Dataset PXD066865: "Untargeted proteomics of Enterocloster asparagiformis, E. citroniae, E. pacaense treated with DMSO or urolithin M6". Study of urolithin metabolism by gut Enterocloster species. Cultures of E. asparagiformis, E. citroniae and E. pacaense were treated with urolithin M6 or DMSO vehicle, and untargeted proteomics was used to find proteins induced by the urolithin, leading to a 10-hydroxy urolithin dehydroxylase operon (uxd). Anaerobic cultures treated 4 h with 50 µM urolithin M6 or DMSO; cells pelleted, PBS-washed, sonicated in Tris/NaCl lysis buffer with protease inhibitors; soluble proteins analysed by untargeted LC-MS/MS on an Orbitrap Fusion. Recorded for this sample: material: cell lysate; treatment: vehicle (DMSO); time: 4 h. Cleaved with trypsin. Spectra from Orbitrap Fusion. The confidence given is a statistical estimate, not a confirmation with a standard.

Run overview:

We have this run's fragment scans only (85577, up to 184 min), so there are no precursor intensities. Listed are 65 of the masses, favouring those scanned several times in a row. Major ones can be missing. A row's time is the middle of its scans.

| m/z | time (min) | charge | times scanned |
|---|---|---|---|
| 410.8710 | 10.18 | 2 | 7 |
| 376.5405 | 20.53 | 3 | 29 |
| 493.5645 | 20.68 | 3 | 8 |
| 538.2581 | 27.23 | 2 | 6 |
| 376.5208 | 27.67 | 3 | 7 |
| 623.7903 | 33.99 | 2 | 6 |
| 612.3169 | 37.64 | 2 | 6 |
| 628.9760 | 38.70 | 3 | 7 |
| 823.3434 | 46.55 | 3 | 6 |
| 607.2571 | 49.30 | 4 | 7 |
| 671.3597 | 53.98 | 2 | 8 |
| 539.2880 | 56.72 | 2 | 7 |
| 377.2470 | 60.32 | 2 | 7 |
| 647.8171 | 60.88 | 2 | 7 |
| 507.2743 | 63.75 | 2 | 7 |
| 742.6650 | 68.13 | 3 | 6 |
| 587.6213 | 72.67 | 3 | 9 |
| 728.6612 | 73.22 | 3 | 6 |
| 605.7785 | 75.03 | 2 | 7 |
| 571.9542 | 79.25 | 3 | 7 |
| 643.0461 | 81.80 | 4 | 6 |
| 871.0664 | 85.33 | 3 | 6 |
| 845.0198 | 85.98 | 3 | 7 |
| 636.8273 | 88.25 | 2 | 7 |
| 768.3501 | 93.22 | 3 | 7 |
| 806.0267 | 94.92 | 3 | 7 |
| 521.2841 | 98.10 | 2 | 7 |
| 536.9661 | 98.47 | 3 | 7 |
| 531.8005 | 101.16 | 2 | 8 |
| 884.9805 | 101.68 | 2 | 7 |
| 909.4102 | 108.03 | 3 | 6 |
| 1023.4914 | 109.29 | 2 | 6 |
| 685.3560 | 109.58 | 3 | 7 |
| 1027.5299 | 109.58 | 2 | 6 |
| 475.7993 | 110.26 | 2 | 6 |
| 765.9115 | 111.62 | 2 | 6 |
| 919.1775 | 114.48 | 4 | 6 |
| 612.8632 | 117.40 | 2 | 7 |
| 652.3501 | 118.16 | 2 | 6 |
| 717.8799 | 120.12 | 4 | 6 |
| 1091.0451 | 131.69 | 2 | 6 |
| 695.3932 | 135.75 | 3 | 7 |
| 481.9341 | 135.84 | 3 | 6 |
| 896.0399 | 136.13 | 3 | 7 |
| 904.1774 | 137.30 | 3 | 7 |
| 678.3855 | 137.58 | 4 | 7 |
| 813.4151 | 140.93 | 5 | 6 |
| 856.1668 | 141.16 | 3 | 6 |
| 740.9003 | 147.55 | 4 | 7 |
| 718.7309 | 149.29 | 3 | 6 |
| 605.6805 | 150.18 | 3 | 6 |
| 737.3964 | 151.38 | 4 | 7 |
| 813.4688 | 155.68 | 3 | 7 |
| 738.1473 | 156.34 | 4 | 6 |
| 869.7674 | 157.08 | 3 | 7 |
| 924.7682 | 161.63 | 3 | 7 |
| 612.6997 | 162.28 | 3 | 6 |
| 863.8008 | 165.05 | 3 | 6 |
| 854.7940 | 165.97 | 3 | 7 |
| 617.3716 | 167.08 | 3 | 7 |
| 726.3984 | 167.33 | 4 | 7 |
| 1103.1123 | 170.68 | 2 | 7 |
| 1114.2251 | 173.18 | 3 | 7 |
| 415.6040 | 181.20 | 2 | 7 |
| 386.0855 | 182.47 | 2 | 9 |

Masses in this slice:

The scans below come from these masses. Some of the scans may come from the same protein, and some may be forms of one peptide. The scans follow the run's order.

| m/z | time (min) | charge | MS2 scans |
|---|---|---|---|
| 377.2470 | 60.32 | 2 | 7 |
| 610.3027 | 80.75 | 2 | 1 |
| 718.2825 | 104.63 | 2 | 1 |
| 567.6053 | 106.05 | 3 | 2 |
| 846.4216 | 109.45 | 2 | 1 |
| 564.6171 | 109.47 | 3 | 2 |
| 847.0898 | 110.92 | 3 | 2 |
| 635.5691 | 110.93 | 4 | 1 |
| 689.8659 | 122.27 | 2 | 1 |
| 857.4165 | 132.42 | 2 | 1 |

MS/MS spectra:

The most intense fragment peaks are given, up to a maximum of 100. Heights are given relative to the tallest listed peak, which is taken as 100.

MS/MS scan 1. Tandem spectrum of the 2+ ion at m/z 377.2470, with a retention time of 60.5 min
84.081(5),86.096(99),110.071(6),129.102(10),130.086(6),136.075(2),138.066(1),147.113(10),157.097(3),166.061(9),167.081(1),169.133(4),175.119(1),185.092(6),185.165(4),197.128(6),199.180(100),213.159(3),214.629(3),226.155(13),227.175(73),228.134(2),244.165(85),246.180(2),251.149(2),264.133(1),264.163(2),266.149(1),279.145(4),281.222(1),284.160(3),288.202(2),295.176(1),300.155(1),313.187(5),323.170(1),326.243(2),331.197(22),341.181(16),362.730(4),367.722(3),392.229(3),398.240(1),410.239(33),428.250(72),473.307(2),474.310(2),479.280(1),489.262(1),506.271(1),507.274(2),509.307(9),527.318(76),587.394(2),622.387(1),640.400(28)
Suggested sequence: ILVPSPK
Probability: 99%
Protein: 2,3-bisphosphoglycerate-independent phosphoglycerate mutase (gpmI, A0A3E2VEK9, Enterocloster citroniae)
What each peak is: 84.081 immonium K-NH3, 86.096 immonium L/I, 129.102 y1-H2O, 130.086 y1-NH3, 147.113 y1, 157.097 internal PS-CO, 167.081 internal PS-H2O, 169.133 internal VP-CO, 185.092 internal PS, 185.165 internal LV-CO, 197.128 internal VP, 199.180 a2, 213.159 internal LV, 214.629 y4^2, 226.155 y2-H2O, 227.175 b2, 244.165 y2, 264.163 y5^2, 266.149 internal VPS-H2O, 284.160 internal VPS, 313.187 y3-H2O, 326.243 b3, 331.197 y3, 410.239 y4-H2O, 428.250 y4, 509.307 y5-H2O, 527.318 y5, 622.387 y6-H2O, 640.400 y6

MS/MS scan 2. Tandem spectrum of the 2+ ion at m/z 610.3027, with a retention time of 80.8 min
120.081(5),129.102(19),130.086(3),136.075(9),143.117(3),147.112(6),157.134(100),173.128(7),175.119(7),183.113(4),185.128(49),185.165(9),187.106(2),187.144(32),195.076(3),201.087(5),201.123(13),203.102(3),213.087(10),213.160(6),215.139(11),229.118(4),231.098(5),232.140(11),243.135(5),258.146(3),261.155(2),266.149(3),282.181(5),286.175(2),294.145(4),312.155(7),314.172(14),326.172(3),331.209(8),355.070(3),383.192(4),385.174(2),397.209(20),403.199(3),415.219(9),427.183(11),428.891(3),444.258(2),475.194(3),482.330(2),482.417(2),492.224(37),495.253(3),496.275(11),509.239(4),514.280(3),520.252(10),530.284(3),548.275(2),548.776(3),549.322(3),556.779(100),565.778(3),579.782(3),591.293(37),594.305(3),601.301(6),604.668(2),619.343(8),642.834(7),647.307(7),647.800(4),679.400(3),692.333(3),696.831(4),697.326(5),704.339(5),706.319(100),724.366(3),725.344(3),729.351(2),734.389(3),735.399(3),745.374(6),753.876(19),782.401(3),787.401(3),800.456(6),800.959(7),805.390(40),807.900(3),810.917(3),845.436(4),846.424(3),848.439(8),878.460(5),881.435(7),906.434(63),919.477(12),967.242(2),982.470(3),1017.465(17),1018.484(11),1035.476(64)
Suggested sequence: AIETVDVC[+58.0055]VGR
Probability: 90%
Protein: 2,3-bisphosphoglycerate-independent phosphoglycerate mutase (gpmI, A0A3E2VEK9, Enterocloster citroniae)
What each peak is: 157.134 a2, 173.128 internal TV-CO, 175.119 y1, 183.113 internal TV-H2O, 185.128 b2, 201.123 internal TV, 203.102 internal ET-CO, 213.087 internal ET-H2O, 215.139 internal IE-CO, 231.098 internal ET, 232.140 y2, 243.135 internal IE, 286.175 a3, 314.172 b3, 331.209 y3, 397.209 b4-H2O, 403.199 y7^2, 415.219 b4, 475.194 y4-NH3, 492.224 y4, 496.275 b5-H2O, 509.239 y9-H2O^2, 565.778 y10-H2O^2, 591.293 y5, 601.301 p-H2O^2, 706.319 y6, 805.390 y7, 906.434 y8, 1017.465 y9-H2O, 1035.476 y9

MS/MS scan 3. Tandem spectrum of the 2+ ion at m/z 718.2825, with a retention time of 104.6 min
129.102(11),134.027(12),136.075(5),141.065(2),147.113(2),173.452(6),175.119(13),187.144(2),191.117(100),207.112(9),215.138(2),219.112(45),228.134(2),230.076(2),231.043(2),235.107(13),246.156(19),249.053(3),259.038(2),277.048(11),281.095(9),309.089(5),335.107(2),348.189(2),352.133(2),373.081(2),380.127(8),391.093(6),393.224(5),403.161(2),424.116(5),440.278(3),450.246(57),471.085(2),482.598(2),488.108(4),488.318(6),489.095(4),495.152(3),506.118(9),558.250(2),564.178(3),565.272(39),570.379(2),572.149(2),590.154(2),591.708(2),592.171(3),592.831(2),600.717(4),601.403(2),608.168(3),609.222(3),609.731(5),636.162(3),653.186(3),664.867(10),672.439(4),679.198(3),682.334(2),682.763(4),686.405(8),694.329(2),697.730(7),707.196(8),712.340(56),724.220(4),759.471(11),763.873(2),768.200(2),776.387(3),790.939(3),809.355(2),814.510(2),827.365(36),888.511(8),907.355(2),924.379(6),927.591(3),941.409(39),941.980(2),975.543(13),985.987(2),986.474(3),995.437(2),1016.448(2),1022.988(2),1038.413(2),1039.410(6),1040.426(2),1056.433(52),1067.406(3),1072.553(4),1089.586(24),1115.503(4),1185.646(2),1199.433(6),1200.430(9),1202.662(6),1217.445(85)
Suggested sequence: AFC[+58.0055]DNDFDGFAR
Probability: 90%
Protein: 2,3-bisphosphoglycerate-independent phosphoglycerate mutase (gpmI, A0A3E2VEK9, Enterocloster citroniae)
What each peak is: 175.119 y1, 191.117 a2, 219.112 b2, 230.076 internal DN, 246.156 y2, 249.053 internal C[+58.0055]D-CO, 277.048 internal C[+58.0055]D, 281.095 internal FC[+58.0055]-CO, 309.089 internal FC[+58.0055], 352.133 a3, 380.127 b3, 391.093 internal C[+58.0055]DN, 393.224 y3, 424.116 internal FC[+58.0055]D, 450.246 y4, 495.152 b4, 506.118 internal C[+58.0055]DND, 565.272 y5, 592.171 b5-NH3, 600.717 y10-NH3^2, 682.763 y11^2, 694.329 y6-H2O, 707.196 b6-NH3, 712.340 y6, 724.220 b6, 809.355 y7-H2O, 827.365 y7, 924.379 y8-NH3, 941.409 y8, 1039.410 y9-NH3, 1056.433 y9, 1199.433 y10-H2O, 1200.430 y10-NH3, 1217.445 y10

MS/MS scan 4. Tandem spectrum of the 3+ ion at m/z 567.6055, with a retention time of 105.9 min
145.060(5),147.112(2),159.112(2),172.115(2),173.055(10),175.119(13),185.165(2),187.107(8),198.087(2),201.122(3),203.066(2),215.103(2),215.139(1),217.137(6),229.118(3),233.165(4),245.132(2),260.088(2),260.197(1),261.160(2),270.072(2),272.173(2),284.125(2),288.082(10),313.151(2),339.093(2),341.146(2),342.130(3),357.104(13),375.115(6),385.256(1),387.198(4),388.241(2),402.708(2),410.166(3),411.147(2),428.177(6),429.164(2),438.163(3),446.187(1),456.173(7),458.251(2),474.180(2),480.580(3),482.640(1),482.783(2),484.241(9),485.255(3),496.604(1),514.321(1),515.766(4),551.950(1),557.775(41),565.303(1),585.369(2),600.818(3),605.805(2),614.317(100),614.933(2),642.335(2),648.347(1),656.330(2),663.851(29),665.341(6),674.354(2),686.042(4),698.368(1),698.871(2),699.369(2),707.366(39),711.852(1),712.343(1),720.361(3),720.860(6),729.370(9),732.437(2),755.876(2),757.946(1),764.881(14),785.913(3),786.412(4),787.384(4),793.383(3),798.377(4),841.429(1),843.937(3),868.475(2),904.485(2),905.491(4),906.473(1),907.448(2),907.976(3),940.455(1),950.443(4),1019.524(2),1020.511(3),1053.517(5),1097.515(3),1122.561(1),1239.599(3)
Suggested sequence: DGDSVIFYNFRPDR
Probability: 99%
Protein: 2,3-bisphosphoglycerate-independent phosphoglycerate mutase (gpmI, A0A3E2VEK9, Enterocloster citroniae)
What each peak is: 145.060 a2, 159.112 internal SV-CO, 173.055 b2, 175.119 y1, 187.107 internal SV, 203.066 internal DS, 233.165 internal IF-CO, 260.088 a3, 261.160 internal IF, 270.072 b3-H2O, 288.082 b3, 357.104 b4-H2O, 375.115 b4, 387.198 y3, 402.708 y6^2, 446.187 a5, 456.173 b5-H2O, 474.180 b5, 484.241 y7^2, 557.775 y8^2, 605.805 y9-NH3^2, 614.317 y9^2, 663.851 y10^2, 698.368 y11-H2O^2, 698.871 y11-H2O^2 M+1, 699.369 y11-H2O^2 M+2, 707.366 y11^2, 755.876 y12-H2O^2, 764.881 y12^2, 787.384 y6-NH3, 793.383 y13^2, 950.443 y7-NH3, 1097.515 y8-NH3

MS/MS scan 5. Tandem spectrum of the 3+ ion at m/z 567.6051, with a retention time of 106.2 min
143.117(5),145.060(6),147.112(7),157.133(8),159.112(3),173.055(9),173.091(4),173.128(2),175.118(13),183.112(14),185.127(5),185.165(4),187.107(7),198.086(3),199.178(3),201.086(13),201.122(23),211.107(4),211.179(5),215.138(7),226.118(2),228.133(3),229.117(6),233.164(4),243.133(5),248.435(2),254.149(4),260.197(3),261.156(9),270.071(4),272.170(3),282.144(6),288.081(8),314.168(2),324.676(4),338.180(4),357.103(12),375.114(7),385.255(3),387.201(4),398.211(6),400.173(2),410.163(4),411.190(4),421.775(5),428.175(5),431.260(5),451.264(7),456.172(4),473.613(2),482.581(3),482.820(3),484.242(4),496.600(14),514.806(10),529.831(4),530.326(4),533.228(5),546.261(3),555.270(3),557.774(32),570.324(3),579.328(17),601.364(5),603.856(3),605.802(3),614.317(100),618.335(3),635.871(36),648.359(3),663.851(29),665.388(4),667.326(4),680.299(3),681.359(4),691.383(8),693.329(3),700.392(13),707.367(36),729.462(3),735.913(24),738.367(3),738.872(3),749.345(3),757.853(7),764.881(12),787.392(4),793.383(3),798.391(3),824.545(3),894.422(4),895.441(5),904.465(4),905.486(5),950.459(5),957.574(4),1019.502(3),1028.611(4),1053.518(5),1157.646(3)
Same precursor as scan 4 and at about the same time. Shared peaks include that scan's y3, y7^2, y8^2, y9^2, y10^2, y11^2, y12^2 and y13^2.
Suggested sequence: DGDSVIFYNFRPDR
Probability: 99%
Protein: 2,3-bisphosphoglycerate-independent phosphoglycerate mutase (gpmI, A0A3E2VEK9, Enterocloster citroniae)
What each peak is: 145.060 a2, 173.055 b2, 175.118 y1, 270.071 b3-H2O, 288.081 b3, 357.103 b4-H2O, 375.114 b4, 387.201 y3, 456.172 b5-H2O, 484.242 y7^2, 557.774 y8^2, 605.802 y9-NH3^2, 614.317 y9^2, 663.851 y10^2, 707.367 y11^2, 764.881 y12^2, 787.392 y6-NH3, 793.383 y13^2, 950.459 y7-NH3

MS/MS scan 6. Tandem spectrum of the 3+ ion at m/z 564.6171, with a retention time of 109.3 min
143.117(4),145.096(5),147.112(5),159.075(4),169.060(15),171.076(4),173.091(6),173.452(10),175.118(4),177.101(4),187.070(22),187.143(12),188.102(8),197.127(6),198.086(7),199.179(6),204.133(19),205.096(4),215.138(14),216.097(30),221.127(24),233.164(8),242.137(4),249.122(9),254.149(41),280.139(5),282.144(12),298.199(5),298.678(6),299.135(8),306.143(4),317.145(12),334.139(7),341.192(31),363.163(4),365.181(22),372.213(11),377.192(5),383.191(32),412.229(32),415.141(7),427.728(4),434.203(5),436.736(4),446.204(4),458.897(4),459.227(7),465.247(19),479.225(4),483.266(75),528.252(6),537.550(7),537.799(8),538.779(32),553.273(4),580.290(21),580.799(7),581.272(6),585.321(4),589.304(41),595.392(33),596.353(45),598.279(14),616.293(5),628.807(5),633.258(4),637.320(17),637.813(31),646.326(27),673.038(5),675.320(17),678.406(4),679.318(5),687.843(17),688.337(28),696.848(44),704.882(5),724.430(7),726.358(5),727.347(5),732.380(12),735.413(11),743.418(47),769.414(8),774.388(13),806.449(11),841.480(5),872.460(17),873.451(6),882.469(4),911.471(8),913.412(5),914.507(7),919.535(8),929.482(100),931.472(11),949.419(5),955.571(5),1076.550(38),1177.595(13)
Suggested sequence: EGITNTFGEFLAAHGK
Probability: 99%
Protein: 2,3-bisphosphoglycerate-independent phosphoglycerate mutase (gpmI, A0A3E2VEK9, Enterocloster citroniae)
What each peak is: 147.112 y1, 159.075 a2, 169.060 b2-H2O, 177.101 internal FG-CO, 187.070 b2, 187.143 internal IT-CO, 188.102 internal TN-CO, 197.127 internal IT-H2O, 198.086 internal TN-H2O, 204.133 y2, 205.096 internal FG, 215.138 internal IT, 216.097 internal TN, 221.127 internal TF-CO, 242.137 y5^2, 249.122 internal TF, 280.139 internal AAH, 282.144 b3-H2O, 298.678 y6^2, 299.135 internal TNT-H2O, 306.143 internal TFG, 317.145 internal TNT, 334.139 internal FGE, 341.192 y3, 363.163 internal NTF, 372.213 y7^2, 383.191 b4-H2O, 412.229 y4, 427.728 y8-H2O^2, 436.736 y8^2, 465.247 y9^2, 483.266 y5, 538.779 y10^2, 589.304 y11^2, 596.353 y6, 598.279 b6-H2O, 616.293 b6, 637.320 y12-H2O^2, 637.813 y12-NH3^2, 646.326 y12^2, 687.843 y13-H2O^2, 688.337 y13-NH3^2, 696.848 y13^2, 743.418 y7, 872.460 y8, 911.471 y9-H2O, 929.482 y9, 949.419 b9, 1076.550 y10, 1177.595 y11

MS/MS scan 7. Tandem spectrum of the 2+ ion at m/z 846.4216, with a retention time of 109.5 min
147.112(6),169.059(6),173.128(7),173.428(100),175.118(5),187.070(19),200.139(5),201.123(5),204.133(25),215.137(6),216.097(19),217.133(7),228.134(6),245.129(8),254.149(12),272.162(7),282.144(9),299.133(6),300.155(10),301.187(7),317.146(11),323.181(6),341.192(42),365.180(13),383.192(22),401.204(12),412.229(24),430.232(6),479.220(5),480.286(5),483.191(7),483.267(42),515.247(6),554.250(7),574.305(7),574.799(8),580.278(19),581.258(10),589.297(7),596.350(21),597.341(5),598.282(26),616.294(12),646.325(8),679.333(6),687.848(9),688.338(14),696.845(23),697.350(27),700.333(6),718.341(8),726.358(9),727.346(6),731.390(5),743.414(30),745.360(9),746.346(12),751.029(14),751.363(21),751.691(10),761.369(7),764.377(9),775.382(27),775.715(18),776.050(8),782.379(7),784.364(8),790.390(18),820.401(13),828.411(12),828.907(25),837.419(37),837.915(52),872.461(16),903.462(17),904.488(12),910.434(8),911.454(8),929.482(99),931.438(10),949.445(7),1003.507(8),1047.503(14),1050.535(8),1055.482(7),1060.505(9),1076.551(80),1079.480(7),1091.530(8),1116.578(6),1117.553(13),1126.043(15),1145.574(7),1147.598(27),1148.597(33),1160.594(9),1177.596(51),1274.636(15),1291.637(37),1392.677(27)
The same neutral mass as scan 6, in a different charge state and at about the same time. Shared peaks include that scan's y7, y8, y9, y10, y11, y11^2, y12^2 and y13^2.
Suggested sequence: EGITNTFGEFLAAHGK
Probability: 99%
Protein: 2,3-bisphosphoglycerate-independent phosphoglycerate mutase (gpmI, A0A3E2VEK9, Enterocloster citroniae)
What each peak is: 147.112 y1, 169.059 b2-H2O, 187.070 b2, 204.133 y2, 215.137 internal IT, 216.097 internal TN, 272.162 a3, 282.144 b3-H2O, 299.133 internal TNT-H2O, 300.155 b3, 317.146 internal TNT, 323.181 y3-H2O, 341.192 y3, 383.192 b4-H2O, 401.204 b4, 412.229 y4, 483.267 y5, 515.247 b5, 589.297 y11^2, 596.350 y6, 598.282 b6-H2O, 616.294 b6, 646.325 y12^2, 687.848 y13-H2O^2, 688.338 y13-NH3^2, 696.845 y13^2, 697.350 y13^2 M+1, 743.414 y7, 745.360 b7-H2O, 837.419 p-H2O^2, 837.915 p-NH3^2, 872.461 y8, 929.482 y9, 1076.551 y10, 1079.480 b10-NH3, 1177.596 y11, 1291.637 y12, 1392.677 y13

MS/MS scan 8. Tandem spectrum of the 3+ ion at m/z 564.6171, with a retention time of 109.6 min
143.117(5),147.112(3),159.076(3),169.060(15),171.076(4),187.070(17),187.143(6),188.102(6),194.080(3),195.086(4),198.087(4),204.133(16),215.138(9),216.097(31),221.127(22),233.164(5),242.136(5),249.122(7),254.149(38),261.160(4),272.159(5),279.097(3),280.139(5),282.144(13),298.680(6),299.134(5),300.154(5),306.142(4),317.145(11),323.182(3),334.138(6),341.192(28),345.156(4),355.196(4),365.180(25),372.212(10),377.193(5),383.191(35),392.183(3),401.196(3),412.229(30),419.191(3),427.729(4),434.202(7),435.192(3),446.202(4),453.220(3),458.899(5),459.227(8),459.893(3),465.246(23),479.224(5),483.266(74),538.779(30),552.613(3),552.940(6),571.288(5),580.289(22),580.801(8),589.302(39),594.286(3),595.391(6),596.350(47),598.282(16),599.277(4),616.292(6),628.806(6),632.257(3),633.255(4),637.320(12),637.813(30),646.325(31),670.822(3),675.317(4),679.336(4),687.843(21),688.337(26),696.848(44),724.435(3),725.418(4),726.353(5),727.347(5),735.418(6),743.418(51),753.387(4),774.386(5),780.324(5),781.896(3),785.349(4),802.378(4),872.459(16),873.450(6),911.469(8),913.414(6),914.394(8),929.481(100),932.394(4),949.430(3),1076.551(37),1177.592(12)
Same precursor as scan 6 and at about the same time. Shared peaks include that scan's y9, y9^2, y10, y10^2, y11, y11^2, y12^2 and y13^2.
Suggested sequence: EGITNTFGEFLAAHGK
Probability: 99%
Protein: 2,3-bisphosphoglycerate-independent phosphoglycerate mutase (gpmI, A0A3E2VEK9, Enterocloster citroniae)
What each peak is: 147.112 y1, 159.076 a2, 169.060 b2-H2O, 187.070 b2, 187.143 internal IT-CO, 188.102 internal TN-CO, 195.086 internal HG, 198.087 internal TN-H2O, 204.133 y2, 215.138 internal IT, 216.097 internal TN, 221.127 internal TF-CO, 233.164 internal FL-CO, 242.136 y5^2, 249.122 internal TF, 261.160 internal FL, 272.159 a3, 280.139 internal AAH, 282.144 b3-H2O, 298.680 y6^2, 299.134 internal TNT-H2O, 300.154 b3, 306.142 internal TFG, 317.145 internal TNT, 323.182 y3-H2O, 334.138 internal FGE, 341.192 y3, 372.212 y7^2, 383.191 b4-H2O, 412.229 y4, 427.729 y8-H2O^2, 465.246 y9^2, 483.266 y5, 538.779 y10^2, 589.302 y11^2, 596.350 y6, 598.282 b6-H2O, 616.292 b6, 637.320 y12-H2O^2, 637.813 y12-NH3^2, 646.325 y12^2, 687.843 y13-H2O^2, 688.337 y13-NH3^2, 696.848 y13^2, 743.418 y7, 753.387 y14^2, 781.896 y15^2, 802.378 b8-H2O, 872.459 y8, 911.469 y9-H2O, 929.481 y9, 932.394 b9-NH3, 949.430 b9, 1076.551 y10, 1177.592 y11

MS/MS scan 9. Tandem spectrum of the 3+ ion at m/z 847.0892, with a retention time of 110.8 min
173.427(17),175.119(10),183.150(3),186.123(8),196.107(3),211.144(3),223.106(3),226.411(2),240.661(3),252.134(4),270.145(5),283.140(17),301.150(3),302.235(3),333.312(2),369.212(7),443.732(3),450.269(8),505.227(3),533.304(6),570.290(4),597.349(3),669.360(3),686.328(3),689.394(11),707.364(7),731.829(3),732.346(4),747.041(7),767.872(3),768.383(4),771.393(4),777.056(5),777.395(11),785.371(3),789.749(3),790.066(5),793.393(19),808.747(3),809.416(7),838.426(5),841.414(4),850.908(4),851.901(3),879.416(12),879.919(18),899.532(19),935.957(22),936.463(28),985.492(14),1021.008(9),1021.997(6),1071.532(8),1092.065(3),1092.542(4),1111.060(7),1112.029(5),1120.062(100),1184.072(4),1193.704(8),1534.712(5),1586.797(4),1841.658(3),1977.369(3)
Against scan 4, this peptide measures about 838.45 Da heavier. The peaks in common include that scan's y1, y11^2 and y13^2.
Suggested sequence: DGKPTAVIGDGDSVIFYNFRPDR
Probability: 90%
Protein: 2,3-bisphosphoglycerate-independent phosphoglycerate mutase (gpmI, A0A3E2VEK9, Enterocloster citroniae)
What each peak is: 175.119 y1, 186.123 internal GK, 252.134 internal PTA-H2O, 270.145 internal PTA, 283.140 b3-H2O, 301.150 b3, 369.212 internal PTAV, 570.290 b6, 669.360 b7, 707.364 y11^2, 747.041 y20^3, 793.393 y13^2, 808.747 y22^3, 841.414 p-NH3^3, 850.908 y14^2, 879.416 y15^2, 879.919 y15^2 M+1, 935.957 y16^2, 936.463 y16^2 M+1, 985.492 y17^2, 1021.008 y18^2, 1071.532 y19^2, 1111.060 y20-H2O^2, 1120.062 y20^2

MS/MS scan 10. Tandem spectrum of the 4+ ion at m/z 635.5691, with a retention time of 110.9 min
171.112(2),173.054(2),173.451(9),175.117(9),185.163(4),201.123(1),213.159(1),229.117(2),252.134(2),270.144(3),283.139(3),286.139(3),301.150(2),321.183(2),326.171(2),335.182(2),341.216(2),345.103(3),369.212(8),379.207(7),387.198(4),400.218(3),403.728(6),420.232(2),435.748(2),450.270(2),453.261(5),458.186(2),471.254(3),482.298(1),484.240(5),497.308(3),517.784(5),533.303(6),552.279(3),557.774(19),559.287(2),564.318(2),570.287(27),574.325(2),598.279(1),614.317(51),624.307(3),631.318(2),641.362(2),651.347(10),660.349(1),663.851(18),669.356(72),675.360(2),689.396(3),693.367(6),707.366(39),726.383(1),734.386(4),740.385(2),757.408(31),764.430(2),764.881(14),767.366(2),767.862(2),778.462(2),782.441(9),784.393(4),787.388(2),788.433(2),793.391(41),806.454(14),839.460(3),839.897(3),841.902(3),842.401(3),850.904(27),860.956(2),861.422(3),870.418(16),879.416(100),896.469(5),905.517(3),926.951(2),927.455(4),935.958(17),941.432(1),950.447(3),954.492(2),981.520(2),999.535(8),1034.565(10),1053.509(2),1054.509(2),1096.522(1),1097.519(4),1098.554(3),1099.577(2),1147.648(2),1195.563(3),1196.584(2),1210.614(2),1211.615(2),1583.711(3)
Same neutral mass as scan 9, at another charge and at about the same time. Shared peaks include scan 9's b6, b7, y1, y11^2, y13^2, y14^2, y15^2 and y16^2.
Suggested sequence: DGKPTAVIGDGDSVIFYNFRPDR
Probability: 99%
Protein: 2,3-bisphosphoglycerate-independent phosphoglycerate mutase (gpmI, A0A3E2VEK9, Enterocloster citroniae)
What each peak is: 171.112 internal AV, 173.054 b2, 175.117 y1, 185.163 internal VI-CO, 213.159 internal VI, 252.134 internal PTA-H2O, 270.144 internal PTA, 283.139 b3-H2O, 286.139 internal IGD, 301.150 b3, 335.182 b7^2, 341.216 internal AVIG, 345.103 internal GDGD, 369.212 internal PTAV, 387.198 y3, 420.232 b9^2, 482.298 internal PTAVI, 484.240 y7^2, 552.279 b6-H2O, 557.774 y8^2, 570.287 b6, 598.279 b13-H2O^2, 614.317 y9^2, 624.307 y16^3, 631.318 p-NH3^4, 641.362 a7, 651.347 b7-H2O, 663.851 y10^2, 669.356 b7, 707.366 y11^2, 764.430 b8-H2O, 764.881 y12^2, 782.441 b8, 784.393 y13-H2O^2, 787.388 y6-NH3, 793.391 y13^2, 839.460 b9, 841.902 y14-H2O^2, 842.401 y14-H2O^2 M+1, 850.904 y14^2, 870.418 y15-H2O^2, 879.416 y15^2, 926.951 y16-H2O^2, 927.455 y16-H2O^2 M+1, 935.958 y16^2, 950.447 y7-NH3, 954.492 b10, 1096.522 y8-H2O, 1097.519 y8-NH3, 1195.563 b13-H2O

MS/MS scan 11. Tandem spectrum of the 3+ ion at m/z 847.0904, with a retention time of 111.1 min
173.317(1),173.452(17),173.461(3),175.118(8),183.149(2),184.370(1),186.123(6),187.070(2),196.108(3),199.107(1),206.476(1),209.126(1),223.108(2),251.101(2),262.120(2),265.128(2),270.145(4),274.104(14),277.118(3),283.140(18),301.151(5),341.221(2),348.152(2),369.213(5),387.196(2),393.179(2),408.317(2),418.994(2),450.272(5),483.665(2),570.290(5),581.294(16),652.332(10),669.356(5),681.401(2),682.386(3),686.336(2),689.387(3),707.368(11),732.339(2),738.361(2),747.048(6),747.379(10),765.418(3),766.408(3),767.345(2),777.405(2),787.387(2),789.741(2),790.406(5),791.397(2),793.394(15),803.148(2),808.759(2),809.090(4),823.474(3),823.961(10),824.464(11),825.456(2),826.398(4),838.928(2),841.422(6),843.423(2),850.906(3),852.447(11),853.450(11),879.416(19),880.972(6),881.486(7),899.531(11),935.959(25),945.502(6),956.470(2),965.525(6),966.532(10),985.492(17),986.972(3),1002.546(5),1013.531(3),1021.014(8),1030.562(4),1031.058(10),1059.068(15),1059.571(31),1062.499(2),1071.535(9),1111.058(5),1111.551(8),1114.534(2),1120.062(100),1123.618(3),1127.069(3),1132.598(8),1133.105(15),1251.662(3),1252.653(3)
Same neutral mass as scan 10, at another charge and at about the same time. The peaks in common include that scan's b7, y1, y3, y11^2, y13^2, y14^2, y15^2 and y16^2.
Suggested sequence: DGKPTAVIGDGDSVIFYNFRPDR
Probability: 99%
Protein: 2,3-bisphosphoglycerate-independent phosphoglycerate mutase (gpmI, A0A3E2VEK9, Enterocloster citroniae)
What each peak is: 175.118 y1, 186.123 internal GK, 199.107 internal PT, 262.120 internal NF, 270.145 internal PTA, 283.140 b3-H2O, 301.151 b3, 341.221 internal AVIG, 369.213 internal PTAV, 387.196 y3, 570.290 b6, 652.332 b7-NH3, 669.356 b7, 707.368 y11^2, 747.048 y20^3, 747.379 y20^3 M+1, 765.418 b8-NH3, 787.387 y6-NH3, 789.741 y21^3, 793.394 y13^2, 841.422 p-NH3^3, 850.906 y14^2, 879.416 y15^2, 935.959 y16^2, 985.492 y17^2, 1021.014 y18^2, 1071.535 y19^2, 1111.058 y20-H2O^2, 1111.551 y20-NH3^2, 1114.534 y8, 1120.062 y20^2
Likely interfering peptide: SGEFGGLENPGLKEGVISIAPYSSK/3 at m/z 846.10, with 274.104 b3, 581.294 y5, 852.447 y8, 965.525 y9

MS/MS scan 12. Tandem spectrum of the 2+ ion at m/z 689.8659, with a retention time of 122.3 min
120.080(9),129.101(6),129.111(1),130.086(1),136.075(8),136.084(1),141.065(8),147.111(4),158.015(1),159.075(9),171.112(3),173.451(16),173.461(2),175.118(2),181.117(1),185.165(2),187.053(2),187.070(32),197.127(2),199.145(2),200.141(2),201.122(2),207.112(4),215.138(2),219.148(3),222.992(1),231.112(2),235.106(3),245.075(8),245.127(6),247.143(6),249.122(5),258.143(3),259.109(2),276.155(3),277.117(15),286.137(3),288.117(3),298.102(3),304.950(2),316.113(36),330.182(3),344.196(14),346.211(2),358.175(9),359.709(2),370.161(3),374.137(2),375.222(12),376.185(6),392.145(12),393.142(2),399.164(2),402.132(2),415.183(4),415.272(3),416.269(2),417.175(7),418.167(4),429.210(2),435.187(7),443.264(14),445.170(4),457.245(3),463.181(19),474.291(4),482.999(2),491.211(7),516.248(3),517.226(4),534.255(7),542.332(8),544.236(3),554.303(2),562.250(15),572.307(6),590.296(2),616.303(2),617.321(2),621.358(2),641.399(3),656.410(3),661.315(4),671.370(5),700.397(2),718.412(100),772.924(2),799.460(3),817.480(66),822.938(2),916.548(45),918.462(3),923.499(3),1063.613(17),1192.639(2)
Suggested sequence: ADEFVVPFVVEK
Probability: 99%
Protein: 2,3-bisphosphoglycerate-independent phosphoglycerate mutase (gpmI, A0A3E2VEK9, Enterocloster citroniae)
What each peak is: 120.080 immonium F, 129.101 y1-H2O, 130.086 y1-NH3, 147.111 y1, 159.075 a2, 187.070 b2, 197.127 internal VP, 199.145 internal VV, 219.148 internal FV-CO, 245.075 internal DE, 245.127 internal PF, 247.143 internal FV, 249.122 internal EF-CO, 258.143 y2-H2O, 259.109 internal EF-H2O, 276.155 y2, 277.117 internal EF, 288.117 a3, 298.102 b3-H2O, 316.113 b3, 344.196 internal VPF, 346.211 internal FVV, 358.175 internal EFV-H2O, 359.709 y6^2, 374.137 internal DEF-H2O, 375.222 y3, 376.185 internal EFV, 392.145 internal DEF, 435.187 a4, 443.264 internal FVVP, 445.170 b4-H2O, 463.181 b4, 474.291 y4, 491.211 internal DEFV, 534.255 a5, 544.236 b5-H2O, 562.250 b5, 572.307 internal PFVVE, 621.358 y5, 661.315 b6, 700.397 y6-H2O, 718.412 y6, 799.460 y7-H2O, 817.480 y7, 916.548 y8, 1063.613 y9

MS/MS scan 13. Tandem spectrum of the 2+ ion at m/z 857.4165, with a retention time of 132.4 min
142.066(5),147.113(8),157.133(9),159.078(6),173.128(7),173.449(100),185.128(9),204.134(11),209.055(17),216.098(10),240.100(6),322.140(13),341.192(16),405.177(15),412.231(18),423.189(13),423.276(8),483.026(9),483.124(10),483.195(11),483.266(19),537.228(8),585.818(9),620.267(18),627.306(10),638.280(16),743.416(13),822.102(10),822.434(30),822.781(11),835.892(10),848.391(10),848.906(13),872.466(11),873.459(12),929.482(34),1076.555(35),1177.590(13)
Against scan 6, this peptide measures about 21.99 Da heavier. Recurring here: that scan's y3, y4, y5, y7, y8, y9, y10 and y11. Shifted by that mass: that scan's b2 to 209.055, b6 to 638.280.
Suggested sequence: EGITNTFGEFLAAHGK with a sodium ion in place of a proton (+21.982 Da) (unlocalised)
Probability: 90%
Protein: 2,3-bisphosphoglycerate-independent phosphoglycerate mutase (gpmI, A0A3E2VEK9, Enterocloster citroniae)
What each peak is: 147.113 y1, 157.133 internal LA-CO, 185.128 internal LA, 204.134 y2, 209.055 b2, 216.098 internal TN, 322.140 b3, 341.192 y3, 405.177 b4-H2O, 412.231 y4, 423.189 b4, 483.266 y5, 537.228 b5, 620.267 b6-H2O, 638.280 b6, 743.416 y7, 848.906 p-NH3^2, 872.466 y8, 929.482 y9, 1076.555 y10, 1177.590 y11

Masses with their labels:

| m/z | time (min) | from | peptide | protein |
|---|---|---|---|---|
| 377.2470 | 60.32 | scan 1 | ILVPSPK | gpmI |
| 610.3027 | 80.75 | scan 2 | AIETVDVC[+58.0055]VGR | gpmI |
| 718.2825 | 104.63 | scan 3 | AFC[+58.0055]DNDFDGFAR | gpmI |
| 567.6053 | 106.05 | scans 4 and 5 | DGDSVIFYNFRPDR | gpmI |
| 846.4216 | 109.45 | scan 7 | EGITNTFGEFLAAHGK | gpmI |
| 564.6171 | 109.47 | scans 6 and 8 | EGITNTFGEFLAAHGK | gpmI |
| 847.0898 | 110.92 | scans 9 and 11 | DGKPTAVIGDGDSVIFYNFRPDR | gpmI |
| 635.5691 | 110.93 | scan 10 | DGKPTAVIGDGDSVIFYNFRPDR | gpmI |
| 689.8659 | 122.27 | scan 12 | ADEFVVPFVVEK | gpmI |
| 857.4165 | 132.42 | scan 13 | EGITNTFGEFLAAHGK with a sodium ion in place of a proton (+21.982 Da); the site is not settled | gpmI |

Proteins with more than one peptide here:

- Scans 1, 2, 3, 4, 5, 6, 7, 8, 9, 10, 11, 12 and 13: 7 peptides of 2,3-bisphosphoglycerate-independent phosphoglycerate mutase (gpmI, A0A3E2VEK9, Enterocloster citroniae). These scans cover residues 229-263, 270-281, 309-324, 356-362 and 416-426 of its 513 residues.